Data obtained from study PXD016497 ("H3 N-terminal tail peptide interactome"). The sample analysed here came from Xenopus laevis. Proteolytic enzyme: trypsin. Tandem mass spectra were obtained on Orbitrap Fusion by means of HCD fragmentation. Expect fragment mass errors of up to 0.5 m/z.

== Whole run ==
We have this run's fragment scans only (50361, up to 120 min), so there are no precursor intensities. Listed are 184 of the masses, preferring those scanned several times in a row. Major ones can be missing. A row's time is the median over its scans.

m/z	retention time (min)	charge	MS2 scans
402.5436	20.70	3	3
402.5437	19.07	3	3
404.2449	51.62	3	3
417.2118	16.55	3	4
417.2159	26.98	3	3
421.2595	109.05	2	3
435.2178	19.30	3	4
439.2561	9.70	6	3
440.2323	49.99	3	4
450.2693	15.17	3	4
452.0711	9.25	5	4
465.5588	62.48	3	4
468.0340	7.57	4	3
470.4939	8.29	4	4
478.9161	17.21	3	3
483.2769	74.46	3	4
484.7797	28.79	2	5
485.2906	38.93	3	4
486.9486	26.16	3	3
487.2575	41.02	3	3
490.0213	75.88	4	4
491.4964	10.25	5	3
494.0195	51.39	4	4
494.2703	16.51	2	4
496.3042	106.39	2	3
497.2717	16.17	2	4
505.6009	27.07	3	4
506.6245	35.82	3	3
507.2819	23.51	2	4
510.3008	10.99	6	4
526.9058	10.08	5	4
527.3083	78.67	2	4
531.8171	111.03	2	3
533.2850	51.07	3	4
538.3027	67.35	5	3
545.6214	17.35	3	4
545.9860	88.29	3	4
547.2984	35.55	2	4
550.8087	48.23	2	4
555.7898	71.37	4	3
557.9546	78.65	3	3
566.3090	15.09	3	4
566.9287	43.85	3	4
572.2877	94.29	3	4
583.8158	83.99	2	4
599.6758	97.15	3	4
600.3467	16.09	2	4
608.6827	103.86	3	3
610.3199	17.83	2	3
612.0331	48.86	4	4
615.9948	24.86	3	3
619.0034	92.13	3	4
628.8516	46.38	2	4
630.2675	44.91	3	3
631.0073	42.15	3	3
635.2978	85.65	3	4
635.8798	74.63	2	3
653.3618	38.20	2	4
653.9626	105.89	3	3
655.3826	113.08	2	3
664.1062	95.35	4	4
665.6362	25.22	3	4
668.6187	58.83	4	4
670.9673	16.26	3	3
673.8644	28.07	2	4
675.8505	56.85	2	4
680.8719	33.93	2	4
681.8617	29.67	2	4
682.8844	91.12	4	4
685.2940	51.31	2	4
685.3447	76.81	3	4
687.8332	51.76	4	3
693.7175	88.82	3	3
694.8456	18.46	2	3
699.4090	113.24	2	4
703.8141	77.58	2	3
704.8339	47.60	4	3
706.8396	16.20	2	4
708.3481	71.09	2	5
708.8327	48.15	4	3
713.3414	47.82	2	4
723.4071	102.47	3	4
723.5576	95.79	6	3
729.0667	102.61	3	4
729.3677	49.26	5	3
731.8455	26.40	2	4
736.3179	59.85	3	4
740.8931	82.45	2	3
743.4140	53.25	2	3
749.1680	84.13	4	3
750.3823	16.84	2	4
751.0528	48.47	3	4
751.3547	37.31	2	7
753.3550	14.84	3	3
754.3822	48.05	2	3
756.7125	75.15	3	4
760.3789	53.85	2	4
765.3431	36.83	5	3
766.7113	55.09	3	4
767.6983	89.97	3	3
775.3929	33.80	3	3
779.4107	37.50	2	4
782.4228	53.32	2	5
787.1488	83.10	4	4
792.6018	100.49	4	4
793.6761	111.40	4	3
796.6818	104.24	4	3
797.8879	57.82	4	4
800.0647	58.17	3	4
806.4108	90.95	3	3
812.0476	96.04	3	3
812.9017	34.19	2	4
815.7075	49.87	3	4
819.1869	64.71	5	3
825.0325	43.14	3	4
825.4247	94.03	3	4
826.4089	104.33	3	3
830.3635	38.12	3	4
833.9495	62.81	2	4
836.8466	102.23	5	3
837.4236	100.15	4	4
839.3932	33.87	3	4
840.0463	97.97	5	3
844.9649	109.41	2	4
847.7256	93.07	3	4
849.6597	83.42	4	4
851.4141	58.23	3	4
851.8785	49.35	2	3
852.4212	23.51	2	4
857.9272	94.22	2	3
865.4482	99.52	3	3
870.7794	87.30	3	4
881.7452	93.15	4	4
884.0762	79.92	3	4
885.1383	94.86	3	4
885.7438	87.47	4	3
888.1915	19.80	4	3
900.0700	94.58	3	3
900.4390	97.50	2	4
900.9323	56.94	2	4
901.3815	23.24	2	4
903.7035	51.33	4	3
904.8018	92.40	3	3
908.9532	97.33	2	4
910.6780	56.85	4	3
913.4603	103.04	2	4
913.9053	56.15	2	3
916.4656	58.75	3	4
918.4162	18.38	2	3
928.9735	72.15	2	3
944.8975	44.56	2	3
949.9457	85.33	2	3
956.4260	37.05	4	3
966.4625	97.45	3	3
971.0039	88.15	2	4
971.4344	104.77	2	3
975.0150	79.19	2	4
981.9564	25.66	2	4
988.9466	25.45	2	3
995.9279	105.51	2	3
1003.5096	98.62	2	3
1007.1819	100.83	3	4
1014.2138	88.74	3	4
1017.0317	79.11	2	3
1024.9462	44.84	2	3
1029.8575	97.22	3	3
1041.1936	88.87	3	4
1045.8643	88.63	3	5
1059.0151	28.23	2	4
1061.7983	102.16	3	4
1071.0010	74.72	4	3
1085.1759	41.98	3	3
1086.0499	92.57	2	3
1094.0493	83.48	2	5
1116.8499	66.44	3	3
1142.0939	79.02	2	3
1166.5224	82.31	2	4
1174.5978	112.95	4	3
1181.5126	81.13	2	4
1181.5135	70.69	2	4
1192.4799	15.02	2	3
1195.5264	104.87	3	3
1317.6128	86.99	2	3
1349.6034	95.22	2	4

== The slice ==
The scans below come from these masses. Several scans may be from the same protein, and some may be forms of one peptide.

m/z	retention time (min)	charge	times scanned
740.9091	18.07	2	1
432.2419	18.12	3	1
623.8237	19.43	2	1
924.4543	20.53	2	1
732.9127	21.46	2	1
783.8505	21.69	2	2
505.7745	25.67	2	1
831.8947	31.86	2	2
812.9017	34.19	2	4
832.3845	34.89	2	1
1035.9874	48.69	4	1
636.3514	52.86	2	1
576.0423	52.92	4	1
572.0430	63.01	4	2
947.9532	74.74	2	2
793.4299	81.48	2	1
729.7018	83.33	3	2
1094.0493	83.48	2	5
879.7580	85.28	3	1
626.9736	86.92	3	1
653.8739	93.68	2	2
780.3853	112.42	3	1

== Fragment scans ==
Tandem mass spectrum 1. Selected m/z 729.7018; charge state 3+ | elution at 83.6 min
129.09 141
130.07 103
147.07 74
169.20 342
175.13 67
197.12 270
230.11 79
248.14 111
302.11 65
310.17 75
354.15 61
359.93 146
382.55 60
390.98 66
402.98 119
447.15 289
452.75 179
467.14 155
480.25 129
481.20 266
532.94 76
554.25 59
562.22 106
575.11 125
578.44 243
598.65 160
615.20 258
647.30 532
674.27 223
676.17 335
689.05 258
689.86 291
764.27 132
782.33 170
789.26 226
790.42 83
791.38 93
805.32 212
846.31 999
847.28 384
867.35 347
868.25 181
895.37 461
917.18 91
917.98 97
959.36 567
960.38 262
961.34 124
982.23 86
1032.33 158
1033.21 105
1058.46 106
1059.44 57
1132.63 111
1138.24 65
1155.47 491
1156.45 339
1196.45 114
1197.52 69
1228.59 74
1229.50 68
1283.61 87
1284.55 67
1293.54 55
Marked peaks: {"y1": 175.13, "y5": 447.15, "b8^2+": 452.75, "y10^2+": 480.25, "b9^2+": 481.20, "y6": 562.22, "b5": 575.11, "y12^2+": 578.44, "b12^2+": 615.20, "b6": 674.27, "y7": 676.17, "y8": 789.26, "y8 isotope": 790.42, "b7": 805.32, "y9": 846.31, "y9 isotope": 847.28, "y10": 959.36, "y10 isotope": 960.38, "b10": 1032.33, "b10 isotope": 1033.21, "y11": 1058.46, "y11 isotope": 1059.44, "y12": 1155.47, "y12 isotope": 1156.45, "b12": 1228.59, "b12 isotope": 1229.50, "y14": 1283.61, "y14 isotope": 1284.55}
Sequences that fit:
1. IM[Oxidation]DQAVMVGAPVIGLNDSGGAR (confidence 98%)
Protein: Propionyl-CoA carboxylase beta chain, mitochondrial (pccb.L, Q6P7H8)

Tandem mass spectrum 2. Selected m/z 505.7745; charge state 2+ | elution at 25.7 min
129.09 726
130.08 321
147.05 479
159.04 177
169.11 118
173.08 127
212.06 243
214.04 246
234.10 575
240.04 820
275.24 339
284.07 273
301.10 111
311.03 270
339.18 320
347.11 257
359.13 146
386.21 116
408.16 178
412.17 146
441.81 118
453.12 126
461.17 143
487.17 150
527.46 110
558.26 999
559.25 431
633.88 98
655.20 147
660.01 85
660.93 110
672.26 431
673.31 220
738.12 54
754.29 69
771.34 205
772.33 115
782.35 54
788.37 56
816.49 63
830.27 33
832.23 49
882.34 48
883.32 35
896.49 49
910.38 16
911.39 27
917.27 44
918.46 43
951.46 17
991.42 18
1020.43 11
Marked peaks: {"y1-H2O": 129.09, "y1": 147.05, "immonium W": 159.04, "a2": 212.06, "b2": 240.04, "y2": 275.24, "a3": 311.03, "b3": 339.18, "y6^2+": 386.21, "b4": 453.12, "y3": 461.17, "y4": 558.26, "y4 isotope": 559.25, "y5-NH3": 655.20, "y5": 672.26, "y5 isotope": 673.31, "y6-NH3": 754.29, "y6": 771.34, "y6 isotope": 772.33, "y7-NH3": 882.34}
Sequences that fit:
1. [Gln->pyro-Glu]-QQVNPWKK (confidence 99%)
Protein: Propionyl-CoA carboxylase beta chain, mitochondrial (pccb.L, Q6P7H8)

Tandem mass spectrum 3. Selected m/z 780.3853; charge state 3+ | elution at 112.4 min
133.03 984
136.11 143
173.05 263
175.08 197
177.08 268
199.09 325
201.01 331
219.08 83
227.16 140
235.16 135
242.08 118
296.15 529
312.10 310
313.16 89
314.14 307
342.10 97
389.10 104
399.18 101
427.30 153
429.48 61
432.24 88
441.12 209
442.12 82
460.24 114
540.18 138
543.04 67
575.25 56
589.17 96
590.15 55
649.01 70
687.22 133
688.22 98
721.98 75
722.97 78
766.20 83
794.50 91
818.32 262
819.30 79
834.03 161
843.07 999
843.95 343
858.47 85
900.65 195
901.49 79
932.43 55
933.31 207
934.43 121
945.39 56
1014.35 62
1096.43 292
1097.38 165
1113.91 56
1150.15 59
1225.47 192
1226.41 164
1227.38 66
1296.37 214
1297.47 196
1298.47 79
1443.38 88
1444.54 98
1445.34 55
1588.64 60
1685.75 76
Marked peaks: {"immonium Y": 136.11, "a2": 173.05, "y1": 175.08, "b2": 201.01, "b3-H2O": 296.15, "y2": 312.10, "b3": 314.14, "a4": 399.18, "b4": 427.30, "y3": 441.12, "y3 isotope": 442.12, "y4": 540.18, "y10^2+": 649.01, "y5": 687.22, "y12^2+": 766.20, "y13^2+": 794.50, "y6": 818.32, "y6 isotope": 819.30, "y14-H2O^2+": 834.03, "y14^2+": 843.07, "b16^2+ or y15^2+": 900.65, "y7": 933.31, "y7 isotope": 934.43, "b18^2+": 1014.35, "y8": 1096.43, "y8 isotope": 1097.38, "y19^2+": 1113.91, "y9": 1225.47, "y9 isotope": 1226.41, "y10": 1296.37, "y10 isotope": 1297.47}
Sequences that fit:
1. ISLLLDPGSFAEYDMFVEHR (confidence 99%)
Protein: Propionyl-CoA carboxylase beta chain, mitochondrial (pccb.L, Q6P7H8)

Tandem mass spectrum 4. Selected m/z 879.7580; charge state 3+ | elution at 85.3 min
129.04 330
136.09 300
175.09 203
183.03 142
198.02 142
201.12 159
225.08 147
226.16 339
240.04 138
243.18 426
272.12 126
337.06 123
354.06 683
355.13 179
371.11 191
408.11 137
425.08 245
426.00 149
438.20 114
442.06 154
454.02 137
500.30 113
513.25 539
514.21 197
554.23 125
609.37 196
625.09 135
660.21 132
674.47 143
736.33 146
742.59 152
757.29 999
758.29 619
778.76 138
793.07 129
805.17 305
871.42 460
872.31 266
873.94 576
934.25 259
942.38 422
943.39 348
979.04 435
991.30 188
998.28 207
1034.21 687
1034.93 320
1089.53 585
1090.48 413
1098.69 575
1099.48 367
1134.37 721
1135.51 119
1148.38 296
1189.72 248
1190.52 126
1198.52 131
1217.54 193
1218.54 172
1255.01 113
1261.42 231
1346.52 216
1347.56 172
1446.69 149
Marked peaks: {"immonium Y": 136.09, "y1": 175.09, "b2-H2O": 225.08, "b2": 243.18, "b3-NH3": 354.06, "b3-NH3 isotope": 355.13, "b3": 371.11, "b4-NH3": 425.08, "b4": 442.06, "y5": 513.25, "y5 isotope": 514.21, "b5-NH3": 554.23, "y11^2+": 609.37, "y6 or y17-H2O^3+": 660.21, "y7": 757.29, "y7 isotope": 758.29, "y14^2+": 805.17, "y8": 871.42, "y8 isotope": 872.31, "prec-H2O^3+": 873.94, "y16^2+": 934.25, "y9": 942.38, "y17^2+": 998.28, "y18^2+": 1034.21, "y10": 1089.53, "y10 isotope": 1090.48, "y19^2+": 1098.69, "y20^2+": 1134.37, "y21^2+": 1198.52, "y11": 1217.54, "y11 isotope": 1218.54, "y22^2+": 1255.01, "y12": 1346.52, "y12 isotope": 1347.56}
Sequences that fit:
1. QNQAEAEEEYVEKFANPFPAAVR (confidence 99%)
Protein: Propionyl-CoA carboxylase beta chain, mitochondrial (pccb.L, Q6P7H8)

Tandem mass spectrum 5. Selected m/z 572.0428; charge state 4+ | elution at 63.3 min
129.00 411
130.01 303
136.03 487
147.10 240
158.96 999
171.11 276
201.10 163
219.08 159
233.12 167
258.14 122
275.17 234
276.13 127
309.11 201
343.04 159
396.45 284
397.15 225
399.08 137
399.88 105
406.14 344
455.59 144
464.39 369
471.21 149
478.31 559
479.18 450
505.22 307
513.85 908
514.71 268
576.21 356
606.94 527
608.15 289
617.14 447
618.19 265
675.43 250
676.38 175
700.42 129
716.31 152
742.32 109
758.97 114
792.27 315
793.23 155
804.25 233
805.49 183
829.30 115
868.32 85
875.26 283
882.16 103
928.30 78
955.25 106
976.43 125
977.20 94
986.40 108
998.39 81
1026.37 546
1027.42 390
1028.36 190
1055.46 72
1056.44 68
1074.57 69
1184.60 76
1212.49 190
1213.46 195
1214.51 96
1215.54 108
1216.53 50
Marked peaks: {"y1-H2O": 129.00, "immonium Y": 136.03, "y1": 147.10, "immonium W": 158.96, "y2-NH3": 201.10, "b2-H2O or b4^2+": 233.12, "y3-NH3": 258.14, "y3": 275.17, "y4": 406.14, "b4": 464.39, "b8^2+": 478.31, "y5": 505.22, "b9^2+": 513.85, "y6": 576.21, "b10^2+": 606.94, "y7": 675.43, "b7": 792.27, "b7 isotope": 793.23, "y8 or y15^2+": 804.25, "y9": 875.26, "b8": 955.25, "y10": 976.43, "b9": 1026.37, "b9 isotope": 1027.42, "y11-H2O": 1055.46, "y20^2+": 1074.57, "a10": 1184.60, "b10": 1212.49}
Sequences that fit:
1. HLRGDVNYAWPTAEVAVMGAK (confidence 99%)
Protein: Propionyl-CoA carboxylase beta chain, mitochondrial (pccb.L, Q6P7H8)

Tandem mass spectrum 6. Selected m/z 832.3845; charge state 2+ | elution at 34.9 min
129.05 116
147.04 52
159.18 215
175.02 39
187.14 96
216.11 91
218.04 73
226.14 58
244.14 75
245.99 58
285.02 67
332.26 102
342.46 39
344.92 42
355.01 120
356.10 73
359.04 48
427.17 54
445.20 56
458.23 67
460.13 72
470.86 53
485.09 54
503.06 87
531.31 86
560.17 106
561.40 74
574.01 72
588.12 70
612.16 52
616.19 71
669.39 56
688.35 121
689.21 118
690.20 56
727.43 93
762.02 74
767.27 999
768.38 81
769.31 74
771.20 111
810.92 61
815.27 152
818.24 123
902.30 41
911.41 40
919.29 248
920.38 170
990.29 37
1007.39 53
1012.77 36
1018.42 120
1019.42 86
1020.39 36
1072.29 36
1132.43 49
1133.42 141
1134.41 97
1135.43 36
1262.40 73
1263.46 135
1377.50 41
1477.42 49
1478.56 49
Marked peaks: {"y1-H2O": 129.05, "y1": 147.04, "b2": 187.14, "y2": 218.04, "y4": 332.26, "y5-H2O": 427.17, "y5": 445.20, "y9^2+": 460.13, "a5": 503.06, "b5": 531.31, "y6": 560.17, "y7": 689.21, "y7 isotope": 690.20, "y8": 818.24, "y9-NH3": 902.30, "y9": 919.29, "y9 isotope": 920.38, "y10": 1018.42, "y10 isotope": 1019.42, "y11": 1133.42, "y11 isotope": 1134.41, "y12": 1262.40, "y14": 1477.42, "y14 isotope": 1478.56}
Sequences that fit:
1. SVTNEDVTQ[Deamidated]EDLGGAK (confidence 95%)
Protein: Propionyl-CoA carboxylase beta chain, mitochondrial (pccb.L, Q6P7H8)

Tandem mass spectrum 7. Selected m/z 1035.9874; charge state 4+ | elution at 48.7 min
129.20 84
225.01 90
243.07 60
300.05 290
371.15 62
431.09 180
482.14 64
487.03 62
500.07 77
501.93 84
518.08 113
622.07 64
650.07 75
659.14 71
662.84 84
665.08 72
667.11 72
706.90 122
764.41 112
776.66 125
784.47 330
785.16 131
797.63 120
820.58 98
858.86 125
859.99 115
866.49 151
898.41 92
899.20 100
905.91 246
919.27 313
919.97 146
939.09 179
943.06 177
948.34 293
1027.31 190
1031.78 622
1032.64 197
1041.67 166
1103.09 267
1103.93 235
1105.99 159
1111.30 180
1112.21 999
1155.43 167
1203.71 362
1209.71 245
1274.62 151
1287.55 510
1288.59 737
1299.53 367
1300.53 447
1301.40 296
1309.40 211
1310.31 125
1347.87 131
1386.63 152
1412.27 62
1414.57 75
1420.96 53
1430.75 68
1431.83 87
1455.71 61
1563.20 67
Marked peaks: {"b2-H2O": 225.01, "b2": 243.07, "b3": 300.05, "b4": 431.09, "b5-H2O": 500.07, "b5": 518.08, "y12^2+": 650.07, "b14^2+": 784.47, "y26^3+": 858.86, "b27^3+": 919.27, "b28^3+": 948.34, "prec-H2O^4+": 1031.78, "y22^2+": 1103.09, "y24^2+": 1203.71, "y26^2+": 1287.55, "y12": 1299.53, "y38^3+ or b26-H2O^2+": 1300.53, "b26^2+": 1309.40, "y13": 1386.63, "b13": 1430.75, "y29^2+": 1455.71}
Sequences that fit:
1. [Acetyl]-SLGMSYKPNPNAQHPASNPGLQAGSAHSPSTSMASTAQYR (confidence 90%)
Protein: Cyclin-dependent kinase 2-associated protein (cdk2ap1.L, A0A1L8I1J6)

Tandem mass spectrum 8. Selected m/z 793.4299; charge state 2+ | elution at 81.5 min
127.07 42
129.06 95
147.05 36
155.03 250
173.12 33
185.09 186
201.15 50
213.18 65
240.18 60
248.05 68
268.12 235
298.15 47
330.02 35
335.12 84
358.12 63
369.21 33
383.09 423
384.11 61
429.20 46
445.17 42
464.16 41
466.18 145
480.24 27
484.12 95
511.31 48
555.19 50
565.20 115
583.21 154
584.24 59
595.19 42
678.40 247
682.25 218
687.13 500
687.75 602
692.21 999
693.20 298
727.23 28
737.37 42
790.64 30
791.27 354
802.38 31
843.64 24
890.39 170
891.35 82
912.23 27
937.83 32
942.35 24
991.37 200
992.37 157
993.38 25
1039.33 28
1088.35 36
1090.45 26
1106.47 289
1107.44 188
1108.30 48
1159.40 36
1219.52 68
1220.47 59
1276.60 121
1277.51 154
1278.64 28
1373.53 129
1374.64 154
Marked peaks: {"y1-H2O": 129.06, "y1": 147.05, "a2": 185.09, "b2": 213.18, "y2": 248.05, "y3": 335.12, "y4": 464.16, "b5": 480.24, "y13-H2O^2+ or b7-H2O": 678.40, "y13^2+": 687.75, "y6": 692.21, "y6 isotope": 693.20, "y7": 791.27, "y8": 890.39, "y8 isotope": 891.35, "y9": 991.37, "y9 isotope": 992.37, "y10-H2O": 1088.35, "y10": 1106.47, "y10 isotope": 1107.44, "y11": 1219.52, "y11 isotope": 1220.47, "y12": 1276.60, "y13": 1373.53}
Sequences that fit:
1. LVPGLDTVVPMESTK (confidence 99%)
Protein: Propionyl-CoA carboxylase beta chain, mitochondrial (pccb.L, Q6P7H8)

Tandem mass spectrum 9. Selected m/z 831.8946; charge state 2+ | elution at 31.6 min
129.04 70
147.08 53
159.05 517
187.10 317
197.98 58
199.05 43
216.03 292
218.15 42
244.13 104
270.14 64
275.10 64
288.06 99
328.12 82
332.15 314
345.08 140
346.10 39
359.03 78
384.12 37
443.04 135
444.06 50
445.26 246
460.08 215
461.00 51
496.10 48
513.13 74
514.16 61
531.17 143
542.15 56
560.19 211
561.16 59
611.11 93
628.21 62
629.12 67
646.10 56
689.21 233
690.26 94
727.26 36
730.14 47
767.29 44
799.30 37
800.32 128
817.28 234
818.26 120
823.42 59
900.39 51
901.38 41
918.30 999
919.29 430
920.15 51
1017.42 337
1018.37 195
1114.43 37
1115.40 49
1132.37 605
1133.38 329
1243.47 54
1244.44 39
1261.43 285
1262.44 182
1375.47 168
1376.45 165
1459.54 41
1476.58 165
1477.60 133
Against scan 6, this peptide measures about 0.98 Da lighter. The peaks in common include that scan's b5, y1, y2, y4, y5, y6, y7 and y9^2+.
Marked peaks: {"y1-H2O": 129.04, "y1": 147.08, "a2": 159.05, "b2": 187.10, "y2": 218.15, "b3-H2O": 270.14, "y3": 275.10, "b3": 288.06, "y4": 332.15, "b4-H2O": 384.12, "y5": 445.26, "y9^2+": 460.08, "b5-H2O": 513.13, "b5": 531.17, "y6-H2O": 542.15, "y6": 560.19, "y6 isotope": 561.16, "b6-H2O": 628.21, "b6-NH3": 629.12, "b6": 646.10, "y7": 689.21, "y7 isotope": 690.26, "b7-H2O": 727.26, "y8-H2O": 799.30, "y8-NH3": 800.32, "y8": 817.28, "y8 isotope": 818.26, "y9-H2O": 900.39, "y9": 918.30, "y9 isotope": 919.29, "y10": 1017.42, "y10 isotope": 1018.37, "y11-H2O": 1114.43, "y11-NH3": 1115.40, "y11": 1132.37, "y11 isotope": 1133.38, "y12-H2O": 1243.47, "y12": 1261.43, "y12 isotope": 1262.44, "y13": 1375.47, "y13 isotope": 1376.45, "y14-NH3": 1459.54, "y14": 1476.58, "y14 isotope": 1477.60}
Sequences that fit:
1. SVTNEDVTQEDLGGAK (confidence 99%)
Protein: Propionyl-CoA carboxylase beta chain, mitochondrial (pccb.L, Q6P7H8)

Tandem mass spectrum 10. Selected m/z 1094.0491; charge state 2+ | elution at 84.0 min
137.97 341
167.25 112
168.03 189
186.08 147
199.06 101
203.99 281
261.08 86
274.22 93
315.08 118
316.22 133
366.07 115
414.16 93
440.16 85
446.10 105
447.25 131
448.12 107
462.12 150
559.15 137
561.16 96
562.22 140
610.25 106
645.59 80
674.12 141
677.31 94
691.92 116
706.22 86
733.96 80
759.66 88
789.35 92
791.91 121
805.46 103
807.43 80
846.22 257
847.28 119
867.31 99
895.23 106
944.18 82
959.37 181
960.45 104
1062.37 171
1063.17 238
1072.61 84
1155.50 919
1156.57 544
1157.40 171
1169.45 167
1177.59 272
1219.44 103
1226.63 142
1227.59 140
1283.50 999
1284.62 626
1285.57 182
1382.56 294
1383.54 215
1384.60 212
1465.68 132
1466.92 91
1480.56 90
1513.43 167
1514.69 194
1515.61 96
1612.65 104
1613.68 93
The same neutral mass as scan 1, at another charge and at about the same time. Shared peaks include scan 1's b6, y6, y8, y9, y10, y12 and y14.
Marked peaks: {"b2": 261.08, "y6": 562.22, "b6": 674.12, "y15^2+": 691.92, "y8": 789.35, "y9": 846.22, "y9 isotope": 847.28, "b9-NH3": 944.18, "y10": 959.37, "y10 isotope": 960.45, "y12": 1155.50, "y12 isotope": 1156.57, "y13": 1226.63, "y14": 1283.50, "y14 isotope": 1284.62, "y15": 1382.56, "y15 isotope": 1383.54, "y17": 1612.65, "y17 isotope": 1613.68}
Sequences that fit:
1. IM[Oxidation]DQAVMVGAPVIGLNDSGGAR (confidence 95%)
Protein: Propionyl-CoA carboxylase beta chain, mitochondrial (pccb.L, Q6P7H8)

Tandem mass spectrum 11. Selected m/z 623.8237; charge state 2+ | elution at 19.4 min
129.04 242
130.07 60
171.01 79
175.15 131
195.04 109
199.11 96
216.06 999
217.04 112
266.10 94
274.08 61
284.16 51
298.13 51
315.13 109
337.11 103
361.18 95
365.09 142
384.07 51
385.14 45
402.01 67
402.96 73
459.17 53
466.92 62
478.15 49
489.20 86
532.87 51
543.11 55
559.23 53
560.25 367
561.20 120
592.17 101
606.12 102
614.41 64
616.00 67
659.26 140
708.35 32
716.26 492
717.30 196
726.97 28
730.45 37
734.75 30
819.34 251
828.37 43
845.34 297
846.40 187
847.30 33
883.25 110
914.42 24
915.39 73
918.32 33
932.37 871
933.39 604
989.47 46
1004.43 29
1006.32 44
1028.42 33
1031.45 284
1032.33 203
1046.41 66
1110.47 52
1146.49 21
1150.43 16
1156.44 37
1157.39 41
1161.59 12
Marked peaks: {"y1": 175.15, "b2-NH3": 199.11, "b2": 216.06, "y2": 274.08, "b3-NH3": 298.13, "b3": 315.13, "y3": 361.18, "b4-H2O": 384.07, "b4": 402.01, "y9^2+": 466.92, "y4": 489.20, "y5": 560.25, "y5 isotope": 561.20, "y6": 659.26, "y7": 716.26, "y7 isotope": 717.30, "y8-NH3": 828.37, "y8": 845.34, "y8 isotope": 846.40, "y9-H2O": 914.42, "y9-NH3": 915.39, "y9": 932.37, "y9 isotope": 933.39, "y10": 1031.45, "y10 isotope": 1032.33}
Sequences that fit:
1. TNVSEGVAQSVR (confidence 99%)
Protein: Triosephosphate isomerase (tpi1, Q7ZWN5)

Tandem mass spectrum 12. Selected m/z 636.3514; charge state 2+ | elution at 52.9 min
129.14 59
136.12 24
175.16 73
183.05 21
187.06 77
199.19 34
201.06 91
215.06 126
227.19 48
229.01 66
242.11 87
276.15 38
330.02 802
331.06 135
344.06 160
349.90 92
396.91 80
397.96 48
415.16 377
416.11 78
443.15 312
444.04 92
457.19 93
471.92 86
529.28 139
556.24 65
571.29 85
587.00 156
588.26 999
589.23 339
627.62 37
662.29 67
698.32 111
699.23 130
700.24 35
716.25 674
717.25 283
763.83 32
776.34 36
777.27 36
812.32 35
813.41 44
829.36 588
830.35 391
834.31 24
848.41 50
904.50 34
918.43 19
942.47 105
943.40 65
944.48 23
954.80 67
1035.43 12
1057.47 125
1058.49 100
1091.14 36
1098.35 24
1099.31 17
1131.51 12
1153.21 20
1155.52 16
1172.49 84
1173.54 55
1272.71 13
Marked peaks: {"y1": 175.16, "a2": 187.06, "b2": 215.06, "y2": 276.15, "b3": 330.02, "y6-H2O^2+": 349.90, "y7^2+ or a4": 415.16, "b4": 443.15, "b4 isotope": 444.04, "y8^2+": 471.92, "y9^2+": 529.28, "b5": 556.24, "y5-NH3": 571.29, "y10^2+": 587.00, "y5": 588.26, "y5 isotope": 589.23, "y6-H2O": 698.32, "y6-NH3": 699.23, "y6-NH3 isotope": 700.24, "y6": 716.25, "y6 isotope": 717.25, "y7-NH3": 812.32, "y7": 829.36, "y7 isotope": 830.35, "y8": 942.47, "y8 isotope": 943.40, "y9": 1057.47, "y9 isotope": 1058.49, "y10-NH3": 1155.52, "y10": 1172.49, "y10 isotope": 1173.54}
Sequences that fit:
1. VDDIIQPSKTR (confidence 99%)
Protein: Propionyl-CoA carboxylase beta chain, mitochondrial (pccb.L, Q6P7H8)

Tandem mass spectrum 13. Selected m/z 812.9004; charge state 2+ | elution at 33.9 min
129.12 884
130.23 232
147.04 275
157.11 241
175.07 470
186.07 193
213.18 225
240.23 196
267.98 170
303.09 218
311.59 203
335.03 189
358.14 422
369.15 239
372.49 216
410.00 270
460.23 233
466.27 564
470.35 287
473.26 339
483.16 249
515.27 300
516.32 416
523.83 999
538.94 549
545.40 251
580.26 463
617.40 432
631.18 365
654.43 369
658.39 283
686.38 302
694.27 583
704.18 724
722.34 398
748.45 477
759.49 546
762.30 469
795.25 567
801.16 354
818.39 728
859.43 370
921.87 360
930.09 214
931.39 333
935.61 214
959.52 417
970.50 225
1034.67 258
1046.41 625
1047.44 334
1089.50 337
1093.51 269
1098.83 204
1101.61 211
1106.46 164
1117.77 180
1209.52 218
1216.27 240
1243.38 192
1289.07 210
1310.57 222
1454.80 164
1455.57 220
Marked peaks: {"y1-H2O": 157.11, "y1": 175.07, "b3-H2O": 240.23, "y3": 303.09, "y8^2+": 410.00, "b5 or y9^2+": 466.27, "y10^2+": 523.83, "y11^2+": 580.26, "y6": 617.40, "b7": 694.27, "y7": 704.18, "y8": 818.39, "y9": 931.39, "y10": 1046.41, "y10 isotope": 1047.44, "y12": 1310.57, "y14": 1454.80}
Sequences that fit:
1. VASGC[Trioxidation]LDINSSVKGAR (confidence 90%)
Protein: Propionyl-CoA carboxylase beta chain, mitochondrial (pccb.L, Q6P7H8)

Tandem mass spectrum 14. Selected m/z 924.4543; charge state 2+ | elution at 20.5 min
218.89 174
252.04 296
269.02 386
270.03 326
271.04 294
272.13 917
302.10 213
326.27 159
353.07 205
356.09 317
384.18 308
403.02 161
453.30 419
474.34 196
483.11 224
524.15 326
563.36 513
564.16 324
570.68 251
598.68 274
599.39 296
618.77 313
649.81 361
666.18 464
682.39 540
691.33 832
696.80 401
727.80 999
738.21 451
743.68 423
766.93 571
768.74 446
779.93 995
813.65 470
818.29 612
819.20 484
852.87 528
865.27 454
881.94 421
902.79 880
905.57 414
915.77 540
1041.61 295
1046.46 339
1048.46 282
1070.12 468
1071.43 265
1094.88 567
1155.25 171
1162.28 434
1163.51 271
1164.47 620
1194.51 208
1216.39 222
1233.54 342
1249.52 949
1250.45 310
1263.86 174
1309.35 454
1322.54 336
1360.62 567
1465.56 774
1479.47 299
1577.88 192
Marked peaks: {"y2": 272.13, "b4": 384.18, "y8^2+": 474.34, "y5": 563.36, "b6": 599.39, "y6": 691.33, "prec-H2O^2+": 915.77, "y9": 1048.46, "y10": 1162.28, "y11": 1249.52, "y11 isotope": 1250.45}
Sequences that fit:
1. LAAQSQSNTQQQGSFPR (confidence 99%)
Protein: Zinc finger MYM-type protein 4 isoform X1 (zmym4.S, A0A8J0UCI3)

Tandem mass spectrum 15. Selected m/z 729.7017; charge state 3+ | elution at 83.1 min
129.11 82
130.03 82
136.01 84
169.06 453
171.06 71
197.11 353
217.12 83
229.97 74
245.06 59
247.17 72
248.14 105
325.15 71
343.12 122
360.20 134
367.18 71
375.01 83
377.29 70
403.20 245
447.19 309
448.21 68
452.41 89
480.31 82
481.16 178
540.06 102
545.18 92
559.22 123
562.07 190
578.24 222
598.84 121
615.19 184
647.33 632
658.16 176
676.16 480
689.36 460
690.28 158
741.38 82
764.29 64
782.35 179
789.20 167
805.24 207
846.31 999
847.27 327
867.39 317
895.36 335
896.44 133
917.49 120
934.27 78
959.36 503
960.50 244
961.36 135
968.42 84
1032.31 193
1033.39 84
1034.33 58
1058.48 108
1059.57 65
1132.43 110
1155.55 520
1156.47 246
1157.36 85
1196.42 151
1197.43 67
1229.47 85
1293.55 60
The same precursor as scan 1. A modification may sit on another residue here, which would move the fragments between the two sites. Recurring here: scan 1's y7, y8, y9, y10, y10^2+, y11, y12 and y12^2+.
Marked peaks: {"b2": 245.06, "b7^2+": 403.20, "y5": 447.19, "y5 isotope": 448.21, "y10^2+": 480.31, "b9^2+": 481.16, "y6-NH3": 545.18, "b5": 559.22, "y6": 562.07, "y12^2+": 578.24, "b12^2+": 615.19, "b6": 658.16, "y7": 676.16, "y8": 789.20, "b7": 805.24, "y9": 846.31, "y9 isotope": 847.27, "y10": 959.36, "y10 isotope": 960.50, "b10": 1032.31, "b10 isotope": 1033.39, "y11": 1058.48, "y11 isotope": 1059.57, "y12": 1155.55, "y12 isotope": 1156.47}
Sequences that fit:
1. IMDQAVM[Oxidation]VGAPVIGLNDSGGAR (confidence 99%)
Protein: Propionyl-CoA carboxylase beta chain, mitochondrial (pccb.L, Q6P7H8)

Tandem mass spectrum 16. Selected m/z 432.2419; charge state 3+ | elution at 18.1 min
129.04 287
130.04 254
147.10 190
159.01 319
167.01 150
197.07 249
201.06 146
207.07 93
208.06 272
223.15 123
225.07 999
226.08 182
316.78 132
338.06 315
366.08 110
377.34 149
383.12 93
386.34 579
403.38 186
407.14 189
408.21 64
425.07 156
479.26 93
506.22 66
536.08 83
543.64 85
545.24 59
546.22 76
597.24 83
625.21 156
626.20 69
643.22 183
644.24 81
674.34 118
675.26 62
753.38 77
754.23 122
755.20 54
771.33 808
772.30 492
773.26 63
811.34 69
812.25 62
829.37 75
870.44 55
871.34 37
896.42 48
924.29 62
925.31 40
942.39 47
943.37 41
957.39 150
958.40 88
Marked peaks: {"y1-H2O": 129.04, "y1": 147.10, "a2": 197.07, "b2-H2O": 207.07, "b2": 225.07, "b3 or y5^2+": 338.06, "y6-H2O^2+": 377.34, "y6^2+": 386.34, "y10^3+": 403.38, "b4-H2O": 407.14, "b4-H2O isotope": 408.21, "b4": 425.07, "y8^2+": 479.26, "b5-H2O": 506.22, "y9^2+": 536.08, "y4": 545.24, "y5": 674.34, "y5 isotope": 675.26, "y6-H2O": 753.38, "y6": 771.33, "y6 isotope": 772.30, "y7": 870.44, "y7 isotope": 871.34, "y8": 957.39, "y8 isotope": 958.40}
Sequences that fit:
1. SHLSVPERIEK (confidence 99%)
Protein: Propionyl-CoA carboxylase beta chain, mitochondrial (pccb.L, Q6P7H8)

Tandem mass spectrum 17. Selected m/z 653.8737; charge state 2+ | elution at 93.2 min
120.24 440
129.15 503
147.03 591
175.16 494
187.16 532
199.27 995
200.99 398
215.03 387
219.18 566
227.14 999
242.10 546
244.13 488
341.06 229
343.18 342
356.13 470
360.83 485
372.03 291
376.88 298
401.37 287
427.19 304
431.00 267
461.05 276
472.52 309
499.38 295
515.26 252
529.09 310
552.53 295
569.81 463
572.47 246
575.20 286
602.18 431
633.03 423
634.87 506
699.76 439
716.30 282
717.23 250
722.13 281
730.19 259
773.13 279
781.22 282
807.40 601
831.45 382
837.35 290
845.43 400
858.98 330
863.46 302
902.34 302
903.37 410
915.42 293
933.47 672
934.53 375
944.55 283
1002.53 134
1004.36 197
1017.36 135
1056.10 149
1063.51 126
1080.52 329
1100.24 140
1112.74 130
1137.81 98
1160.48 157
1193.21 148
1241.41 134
Marked peaks: {"immonium F": 120.24, "y1-H2O": 129.15, "y1": 147.03, "a2": 199.27, "b2": 227.14, "y2": 244.13, "y3": 343.18, "b3-H2O": 356.13, "b4-H2O or y4-NH3": 427.19, "y5": 515.26, "b8-H2O or y8-NH3": 845.43, "b8": 863.46, "y9-H2O": 915.42, "y9": 933.47, "y9 isotope": 934.53, "b10": 1063.51, "y10": 1080.52, "b11": 1160.48}
Sequences that fit:
1. LLFAFAEATVPK (confidence 99%)
Protein: Propionyl-CoA carboxylase beta chain, mitochondrial (pccb.L, Q6P7H8)

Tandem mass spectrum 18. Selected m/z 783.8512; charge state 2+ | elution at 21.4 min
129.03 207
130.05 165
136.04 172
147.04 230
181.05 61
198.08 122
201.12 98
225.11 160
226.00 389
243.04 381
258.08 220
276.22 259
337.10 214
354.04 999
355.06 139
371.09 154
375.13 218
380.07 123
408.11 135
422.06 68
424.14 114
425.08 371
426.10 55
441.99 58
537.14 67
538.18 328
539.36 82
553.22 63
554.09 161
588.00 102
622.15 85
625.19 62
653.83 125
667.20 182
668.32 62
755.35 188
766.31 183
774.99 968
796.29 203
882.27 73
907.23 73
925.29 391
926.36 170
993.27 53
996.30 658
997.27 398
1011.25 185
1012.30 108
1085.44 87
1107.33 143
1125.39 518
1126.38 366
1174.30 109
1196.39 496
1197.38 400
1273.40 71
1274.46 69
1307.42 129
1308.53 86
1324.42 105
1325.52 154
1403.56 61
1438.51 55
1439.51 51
Relative to scan 4, this peptide measures about 1070.56 Da lighter. The peaks in common include that scan's b2, b3 and b4. Shifted by that mass: that scan's y11 to 147.04 (y1 here), y12 to 276.22 (y2 here).
Marked peaks: {"y1-H2O": 129.03, "immonium Y": 136.04, "y1": 147.04, "b2-H2O": 225.11, "b2-NH3": 226.00, "b2": 243.04, "y2-H2O": 258.08, "y2": 276.22, "b3-NH3": 354.04, "b3-NH3 isotope": 355.06, "b3": 371.09, "y3": 375.13, "b4-H2O": 424.14, "b4-NH3": 425.08, "b4-NH3 isotope": 426.10, "b4": 441.99, "y4": 538.18, "y4 isotope": 539.36, "b5-H2O": 553.22, "b5-NH3": 554.09, "b6-NH3": 625.19, "y11-H2O^2+": 653.83, "y5": 667.20, "y5 isotope": 668.32, "prec-H2O^2+": 774.99, "y6": 796.29, "b8-H2O": 882.27, "y7-H2O": 907.23, "y7": 925.29, "y7 isotope": 926.36, "y8": 996.30, "y8 isotope": 997.27, "b9-H2O": 1011.25, "y9-H2O": 1107.33, "y9": 1125.39, "y9 isotope": 1126.38, "b10-H2O": 1174.30, "y10": 1196.39, "y10 isotope": 1197.38, "b11-H2O": 1273.40, "y11-NH3": 1307.42, "y11-NH3 isotope": 1308.53, "y11": 1324.42, "b12-NH3": 1403.56, "y12": 1438.51, "y12 isotope": 1439.51}
Sequences that fit:
1. QNQAEAEEEYVEK (confidence 99%)
Protein: Propionyl-CoA carboxylase beta chain, mitochondrial (pccb.L, Q6P7H8)

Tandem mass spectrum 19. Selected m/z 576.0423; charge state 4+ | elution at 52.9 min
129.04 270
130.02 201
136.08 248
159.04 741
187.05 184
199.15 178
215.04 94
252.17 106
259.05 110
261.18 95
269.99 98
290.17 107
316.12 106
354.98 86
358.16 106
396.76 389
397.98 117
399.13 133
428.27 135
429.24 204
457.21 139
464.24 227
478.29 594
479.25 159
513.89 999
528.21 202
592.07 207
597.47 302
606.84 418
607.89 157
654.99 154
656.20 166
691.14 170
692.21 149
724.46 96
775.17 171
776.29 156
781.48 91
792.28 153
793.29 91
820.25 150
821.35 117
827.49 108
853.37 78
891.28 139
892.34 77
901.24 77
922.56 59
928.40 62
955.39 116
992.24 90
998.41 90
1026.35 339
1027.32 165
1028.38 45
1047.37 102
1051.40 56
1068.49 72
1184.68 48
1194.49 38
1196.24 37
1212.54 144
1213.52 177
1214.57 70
Compared with scan 5, this peptide measures about 16.00 Da heavier. Recurring here: that scan's b4, b7, b8, b8^2+, b9, b9^2+, b10 and b10^2+. Moved by the same mass: scan 5's y6 to 592.07, y7 to 691.14, y9 to 891.28, y10 to 992.24.
Marked peaks: {"immonium Y": 136.08, "immonium W": 159.04, "y5^2+": 261.18, "b5^2+": 290.17, "b7^2+": 396.76, "b4": 464.24, "b8^2+": 478.29, "b9^2+": 513.89, "y6": 592.07, "b10^2+": 606.84, "y7": 691.14, "b7-NH3": 775.17, "b7": 792.28, "b7 isotope": 793.29, "y8": 820.25, "y9": 891.28, "y9 isotope": 892.34, "b8": 955.39, "y10": 992.24, "b9": 1026.35, "b9 isotope": 1027.32, "b10-H2O": 1194.49, "b10": 1212.54}
Sequences that fit:
1. HLRGDVNYAWPTAEVAVM[Oxidation]GAK (confidence 99%)
Protein: Propionyl-CoA carboxylase beta chain, mitochondrial (pccb.L, Q6P7H8)

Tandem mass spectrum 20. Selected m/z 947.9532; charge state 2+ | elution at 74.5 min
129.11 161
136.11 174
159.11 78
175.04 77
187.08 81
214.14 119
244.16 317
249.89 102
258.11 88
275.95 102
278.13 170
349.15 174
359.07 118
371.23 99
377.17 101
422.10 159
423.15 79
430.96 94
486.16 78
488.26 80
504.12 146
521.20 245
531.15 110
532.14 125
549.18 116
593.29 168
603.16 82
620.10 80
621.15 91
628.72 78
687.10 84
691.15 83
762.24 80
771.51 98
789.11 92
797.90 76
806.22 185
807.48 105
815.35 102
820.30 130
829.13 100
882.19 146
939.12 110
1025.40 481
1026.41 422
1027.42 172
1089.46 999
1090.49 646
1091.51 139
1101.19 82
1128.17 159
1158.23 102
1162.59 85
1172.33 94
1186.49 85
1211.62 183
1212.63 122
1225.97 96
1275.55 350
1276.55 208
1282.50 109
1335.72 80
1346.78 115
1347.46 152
Compared with scan 19, the neutral mass is about 406.25 Da lighter. Recurring here: that scan's y7 and y8. Shifted by that mass: scan 19's b8 to 549.18 (b5 here), b9 to 620.10 (b6 here), b10 to 806.22 (b7 here).
Marked peaks: {"immonium Y": 136.11, "immonium W": 159.11, "a3": 244.16, "y3-NH3": 258.11, "y4": 422.10, "y5-NH3": 504.12, "y5": 521.20, "b5-H2O": 531.15, "b5-NH3": 532.14, "b5": 549.18, "b6-NH3": 603.16, "b6": 620.10, "y7": 691.15, "b7": 806.22, "y8": 820.30, "prec-H2O^2+": 939.12, "y11": 1089.46, "y11 isotope": 1090.49, "b11-H2O": 1186.49, "y12": 1275.55, "y12 isotope": 1276.55}
Sequences that fit:
1. GDVNYAWPTAEVAVM[Oxidation]GAK (confidence 90%)
Protein: Propionyl-CoA carboxylase beta chain, mitochondrial (pccb.L, Q6P7H8)

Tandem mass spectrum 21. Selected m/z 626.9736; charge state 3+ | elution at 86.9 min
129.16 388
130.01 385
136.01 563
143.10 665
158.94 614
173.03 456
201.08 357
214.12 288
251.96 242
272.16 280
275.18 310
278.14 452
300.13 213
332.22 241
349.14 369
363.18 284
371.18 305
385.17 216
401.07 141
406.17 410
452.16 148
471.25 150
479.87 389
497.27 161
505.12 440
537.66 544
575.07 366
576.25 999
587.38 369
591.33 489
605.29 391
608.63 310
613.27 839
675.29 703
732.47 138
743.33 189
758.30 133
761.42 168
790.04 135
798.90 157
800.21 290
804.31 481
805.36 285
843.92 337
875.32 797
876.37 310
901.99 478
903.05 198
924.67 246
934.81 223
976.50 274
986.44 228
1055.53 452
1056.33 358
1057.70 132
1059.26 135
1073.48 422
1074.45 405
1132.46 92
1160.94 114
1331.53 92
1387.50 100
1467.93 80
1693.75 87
Relative to scan 20, this peptide measures about 15.99 Da lighter. Shifted by that mass: scan 20's y4 to 406.17, y5 to 505.12, y7 to 675.29, y8 to 804.31, y11 to 1073.48.
Marked peaks: {"immonium Y": 136.01, "immonium W": 158.94, "b2": 173.03, "y2-NH3": 201.08, "b3": 272.16, "y3": 275.18, "y4": 406.17, "b8^2+": 452.16, "y5": 505.12, "y11^2+": 537.66, "y6": 576.25, "y7": 675.29, "y8": 804.31, "y8 isotope": 805.36, "y9": 875.32, "y9 isotope": 876.37, "y10": 976.50, "b9-H2O": 986.44, "y11": 1073.48}
Sequences that fit:
1. GDVNYAWPTAEVAVMGAK (confidence 99%)
Protein: Propionyl-CoA carboxylase beta chain, mitochondrial (pccb.L, Q6P7H8)

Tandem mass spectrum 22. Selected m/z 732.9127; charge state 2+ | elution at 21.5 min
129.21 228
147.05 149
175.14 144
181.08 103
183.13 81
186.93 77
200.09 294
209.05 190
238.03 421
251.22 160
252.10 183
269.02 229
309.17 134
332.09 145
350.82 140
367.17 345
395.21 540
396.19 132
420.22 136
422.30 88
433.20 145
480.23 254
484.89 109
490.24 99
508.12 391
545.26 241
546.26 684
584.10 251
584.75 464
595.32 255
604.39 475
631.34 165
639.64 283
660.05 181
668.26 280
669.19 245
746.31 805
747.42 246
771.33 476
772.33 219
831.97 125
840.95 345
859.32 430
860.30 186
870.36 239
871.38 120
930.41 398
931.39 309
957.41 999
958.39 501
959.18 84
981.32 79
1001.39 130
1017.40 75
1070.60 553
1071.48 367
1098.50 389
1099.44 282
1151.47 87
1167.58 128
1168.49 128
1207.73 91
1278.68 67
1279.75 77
Marked peaks: {"y1": 147.05, "b2": 186.93, "a4": 367.17, "b4": 395.21, "b4 isotope": 396.19, "a5": 480.23, "b5-H2O": 490.24, "b5": 508.12, "y4": 545.26, "b6": 595.32, "y10^2+": 604.39, "b12^2+": 660.05, "y6": 771.33, "y6 isotope": 772.33, "y7": 870.36, "y7 isotope": 871.38, "y8": 957.41, "y8 isotope": 958.39, "y9": 1070.60, "y9 isotope": 1071.48, "y10": 1207.73, "y11": 1278.68}
Sequences that fit:
1. SVAHLSVPERIEK (confidence 99%)
Protein: a variant or close relative of Propionyl-CoA carboxylase beta chain, mitochondrial (pccb.L, Q6P7H8)

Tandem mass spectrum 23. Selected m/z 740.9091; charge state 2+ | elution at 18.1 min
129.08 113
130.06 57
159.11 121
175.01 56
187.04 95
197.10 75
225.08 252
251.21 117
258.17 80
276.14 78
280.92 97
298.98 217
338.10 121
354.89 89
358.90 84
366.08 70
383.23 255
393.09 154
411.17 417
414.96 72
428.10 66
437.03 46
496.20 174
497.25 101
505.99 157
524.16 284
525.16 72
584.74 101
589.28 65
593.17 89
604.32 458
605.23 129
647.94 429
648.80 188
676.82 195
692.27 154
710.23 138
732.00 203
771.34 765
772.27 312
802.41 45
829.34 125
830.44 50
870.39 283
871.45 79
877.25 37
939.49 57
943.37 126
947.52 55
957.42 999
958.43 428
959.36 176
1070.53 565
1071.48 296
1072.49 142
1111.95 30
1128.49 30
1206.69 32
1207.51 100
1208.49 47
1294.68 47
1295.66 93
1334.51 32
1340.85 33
Relative to scan 16, the neutral mass is about 186.10 Da heavier. Recurring here: that scan's y6, y7 and y8. Moved by the same mass: scan 16's b2 to 411.17 (b4 here).
Marked peaks: {"y1-H2O": 129.08, "a2": 159.11, "b2": 187.04, "y2": 276.14, "b4-H2O": 393.09, "b4": 411.17, "a5": 496.20, "b5": 524.16, "b5 isotope": 525.16, "b6-H2O": 593.17, "y10^2+": 604.32, "y11^2+": 647.94, "b7-H2O": 692.27, "b7": 710.23, "prec-H2O^2+": 732.00, "y6": 771.34, "y6 isotope": 772.27, "y7": 870.39, "y7 isotope": 871.45, "y8-H2O": 939.49, "y8": 957.42, "y8 isotope": 958.43, "y9": 1070.53, "y9 isotope": 1071.48, "y10": 1207.51, "y10 isotope": 1208.49, "y11": 1294.68, "b12": 1334.51}
Sequences that fit:
1. SVSHLSVPERIEK (confidence 99%)
Protein: Propionyl-CoA carboxylase beta chain, mitochondrial (pccb.L, Q6P7H8)

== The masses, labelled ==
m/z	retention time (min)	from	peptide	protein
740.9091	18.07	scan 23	SVSHLSVPERIEK	pccb.L
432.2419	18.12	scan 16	SHLSVPERIEK	pccb.L
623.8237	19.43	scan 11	TNVSEGVAQSVR	tpi1
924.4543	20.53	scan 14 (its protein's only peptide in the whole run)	LAAQSQSNTQQQGSFPR	zmym4.S (rests on one peptide)
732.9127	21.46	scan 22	SVAHLSVPERIEK	a variant or close relative of pccb.L
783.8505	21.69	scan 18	QNQAEAEEEYVEK	pccb.L
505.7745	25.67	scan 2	[Gln->pyro-Glu]-QQVNPWKK	pccb.L
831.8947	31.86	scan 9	SVTNEDVTQEDLGGAK	pccb.L
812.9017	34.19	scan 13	VASGC[Trioxidation]LDINSSVKGAR	pccb.L
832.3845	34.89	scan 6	SVTNEDVTQ[Deamidated]EDLGGAK	pccb.L
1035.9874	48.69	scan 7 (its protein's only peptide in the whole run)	[Acetyl]-SLGMSYKPNPNAQHPASNPGLQAGSAHSPSTSMASTAQYR	cdk2ap1.L (rests on one peptide)
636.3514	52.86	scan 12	VDDIIQPSKTR	pccb.L
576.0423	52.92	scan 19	HLRGDVNYAWPTAEVAVM[Oxidation]GAK	pccb.L
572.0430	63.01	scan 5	HLRGDVNYAWPTAEVAVMGAK	pccb.L
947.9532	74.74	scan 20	GDVNYAWPTAEVAVM[Oxidation]GAK	pccb.L
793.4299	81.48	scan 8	LVPGLDTVVPMESTK	pccb.L
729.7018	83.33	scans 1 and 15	IMDQAVM[Oxidation]VGAPVIGLNDSGGAR	pccb.L
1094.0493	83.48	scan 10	IM[Oxidation]DQAVMVGAPVIGLNDSGGAR	pccb.L
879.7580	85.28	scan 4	QNQAEAEEEYVEKFANPFPAAVR	pccb.L
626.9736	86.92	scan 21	GDVNYAWPTAEVAVMGAK	pccb.L
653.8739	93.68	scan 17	LLFAFAEATVPK	pccb.L
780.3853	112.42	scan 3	ISLLLDPGSFAEYDMFVEHR	pccb.L

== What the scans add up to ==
- Scans 1, 2, 3, 4, 5, 6, 8, 9, 10, 12, 13, 15, 16, 17, 18, 19, 20, 21, 22 and 23: 15 peptides of Propionyl-CoA carboxylase beta chain, mitochondrial (pccb.L, Q6P7H8) or of its close relatives.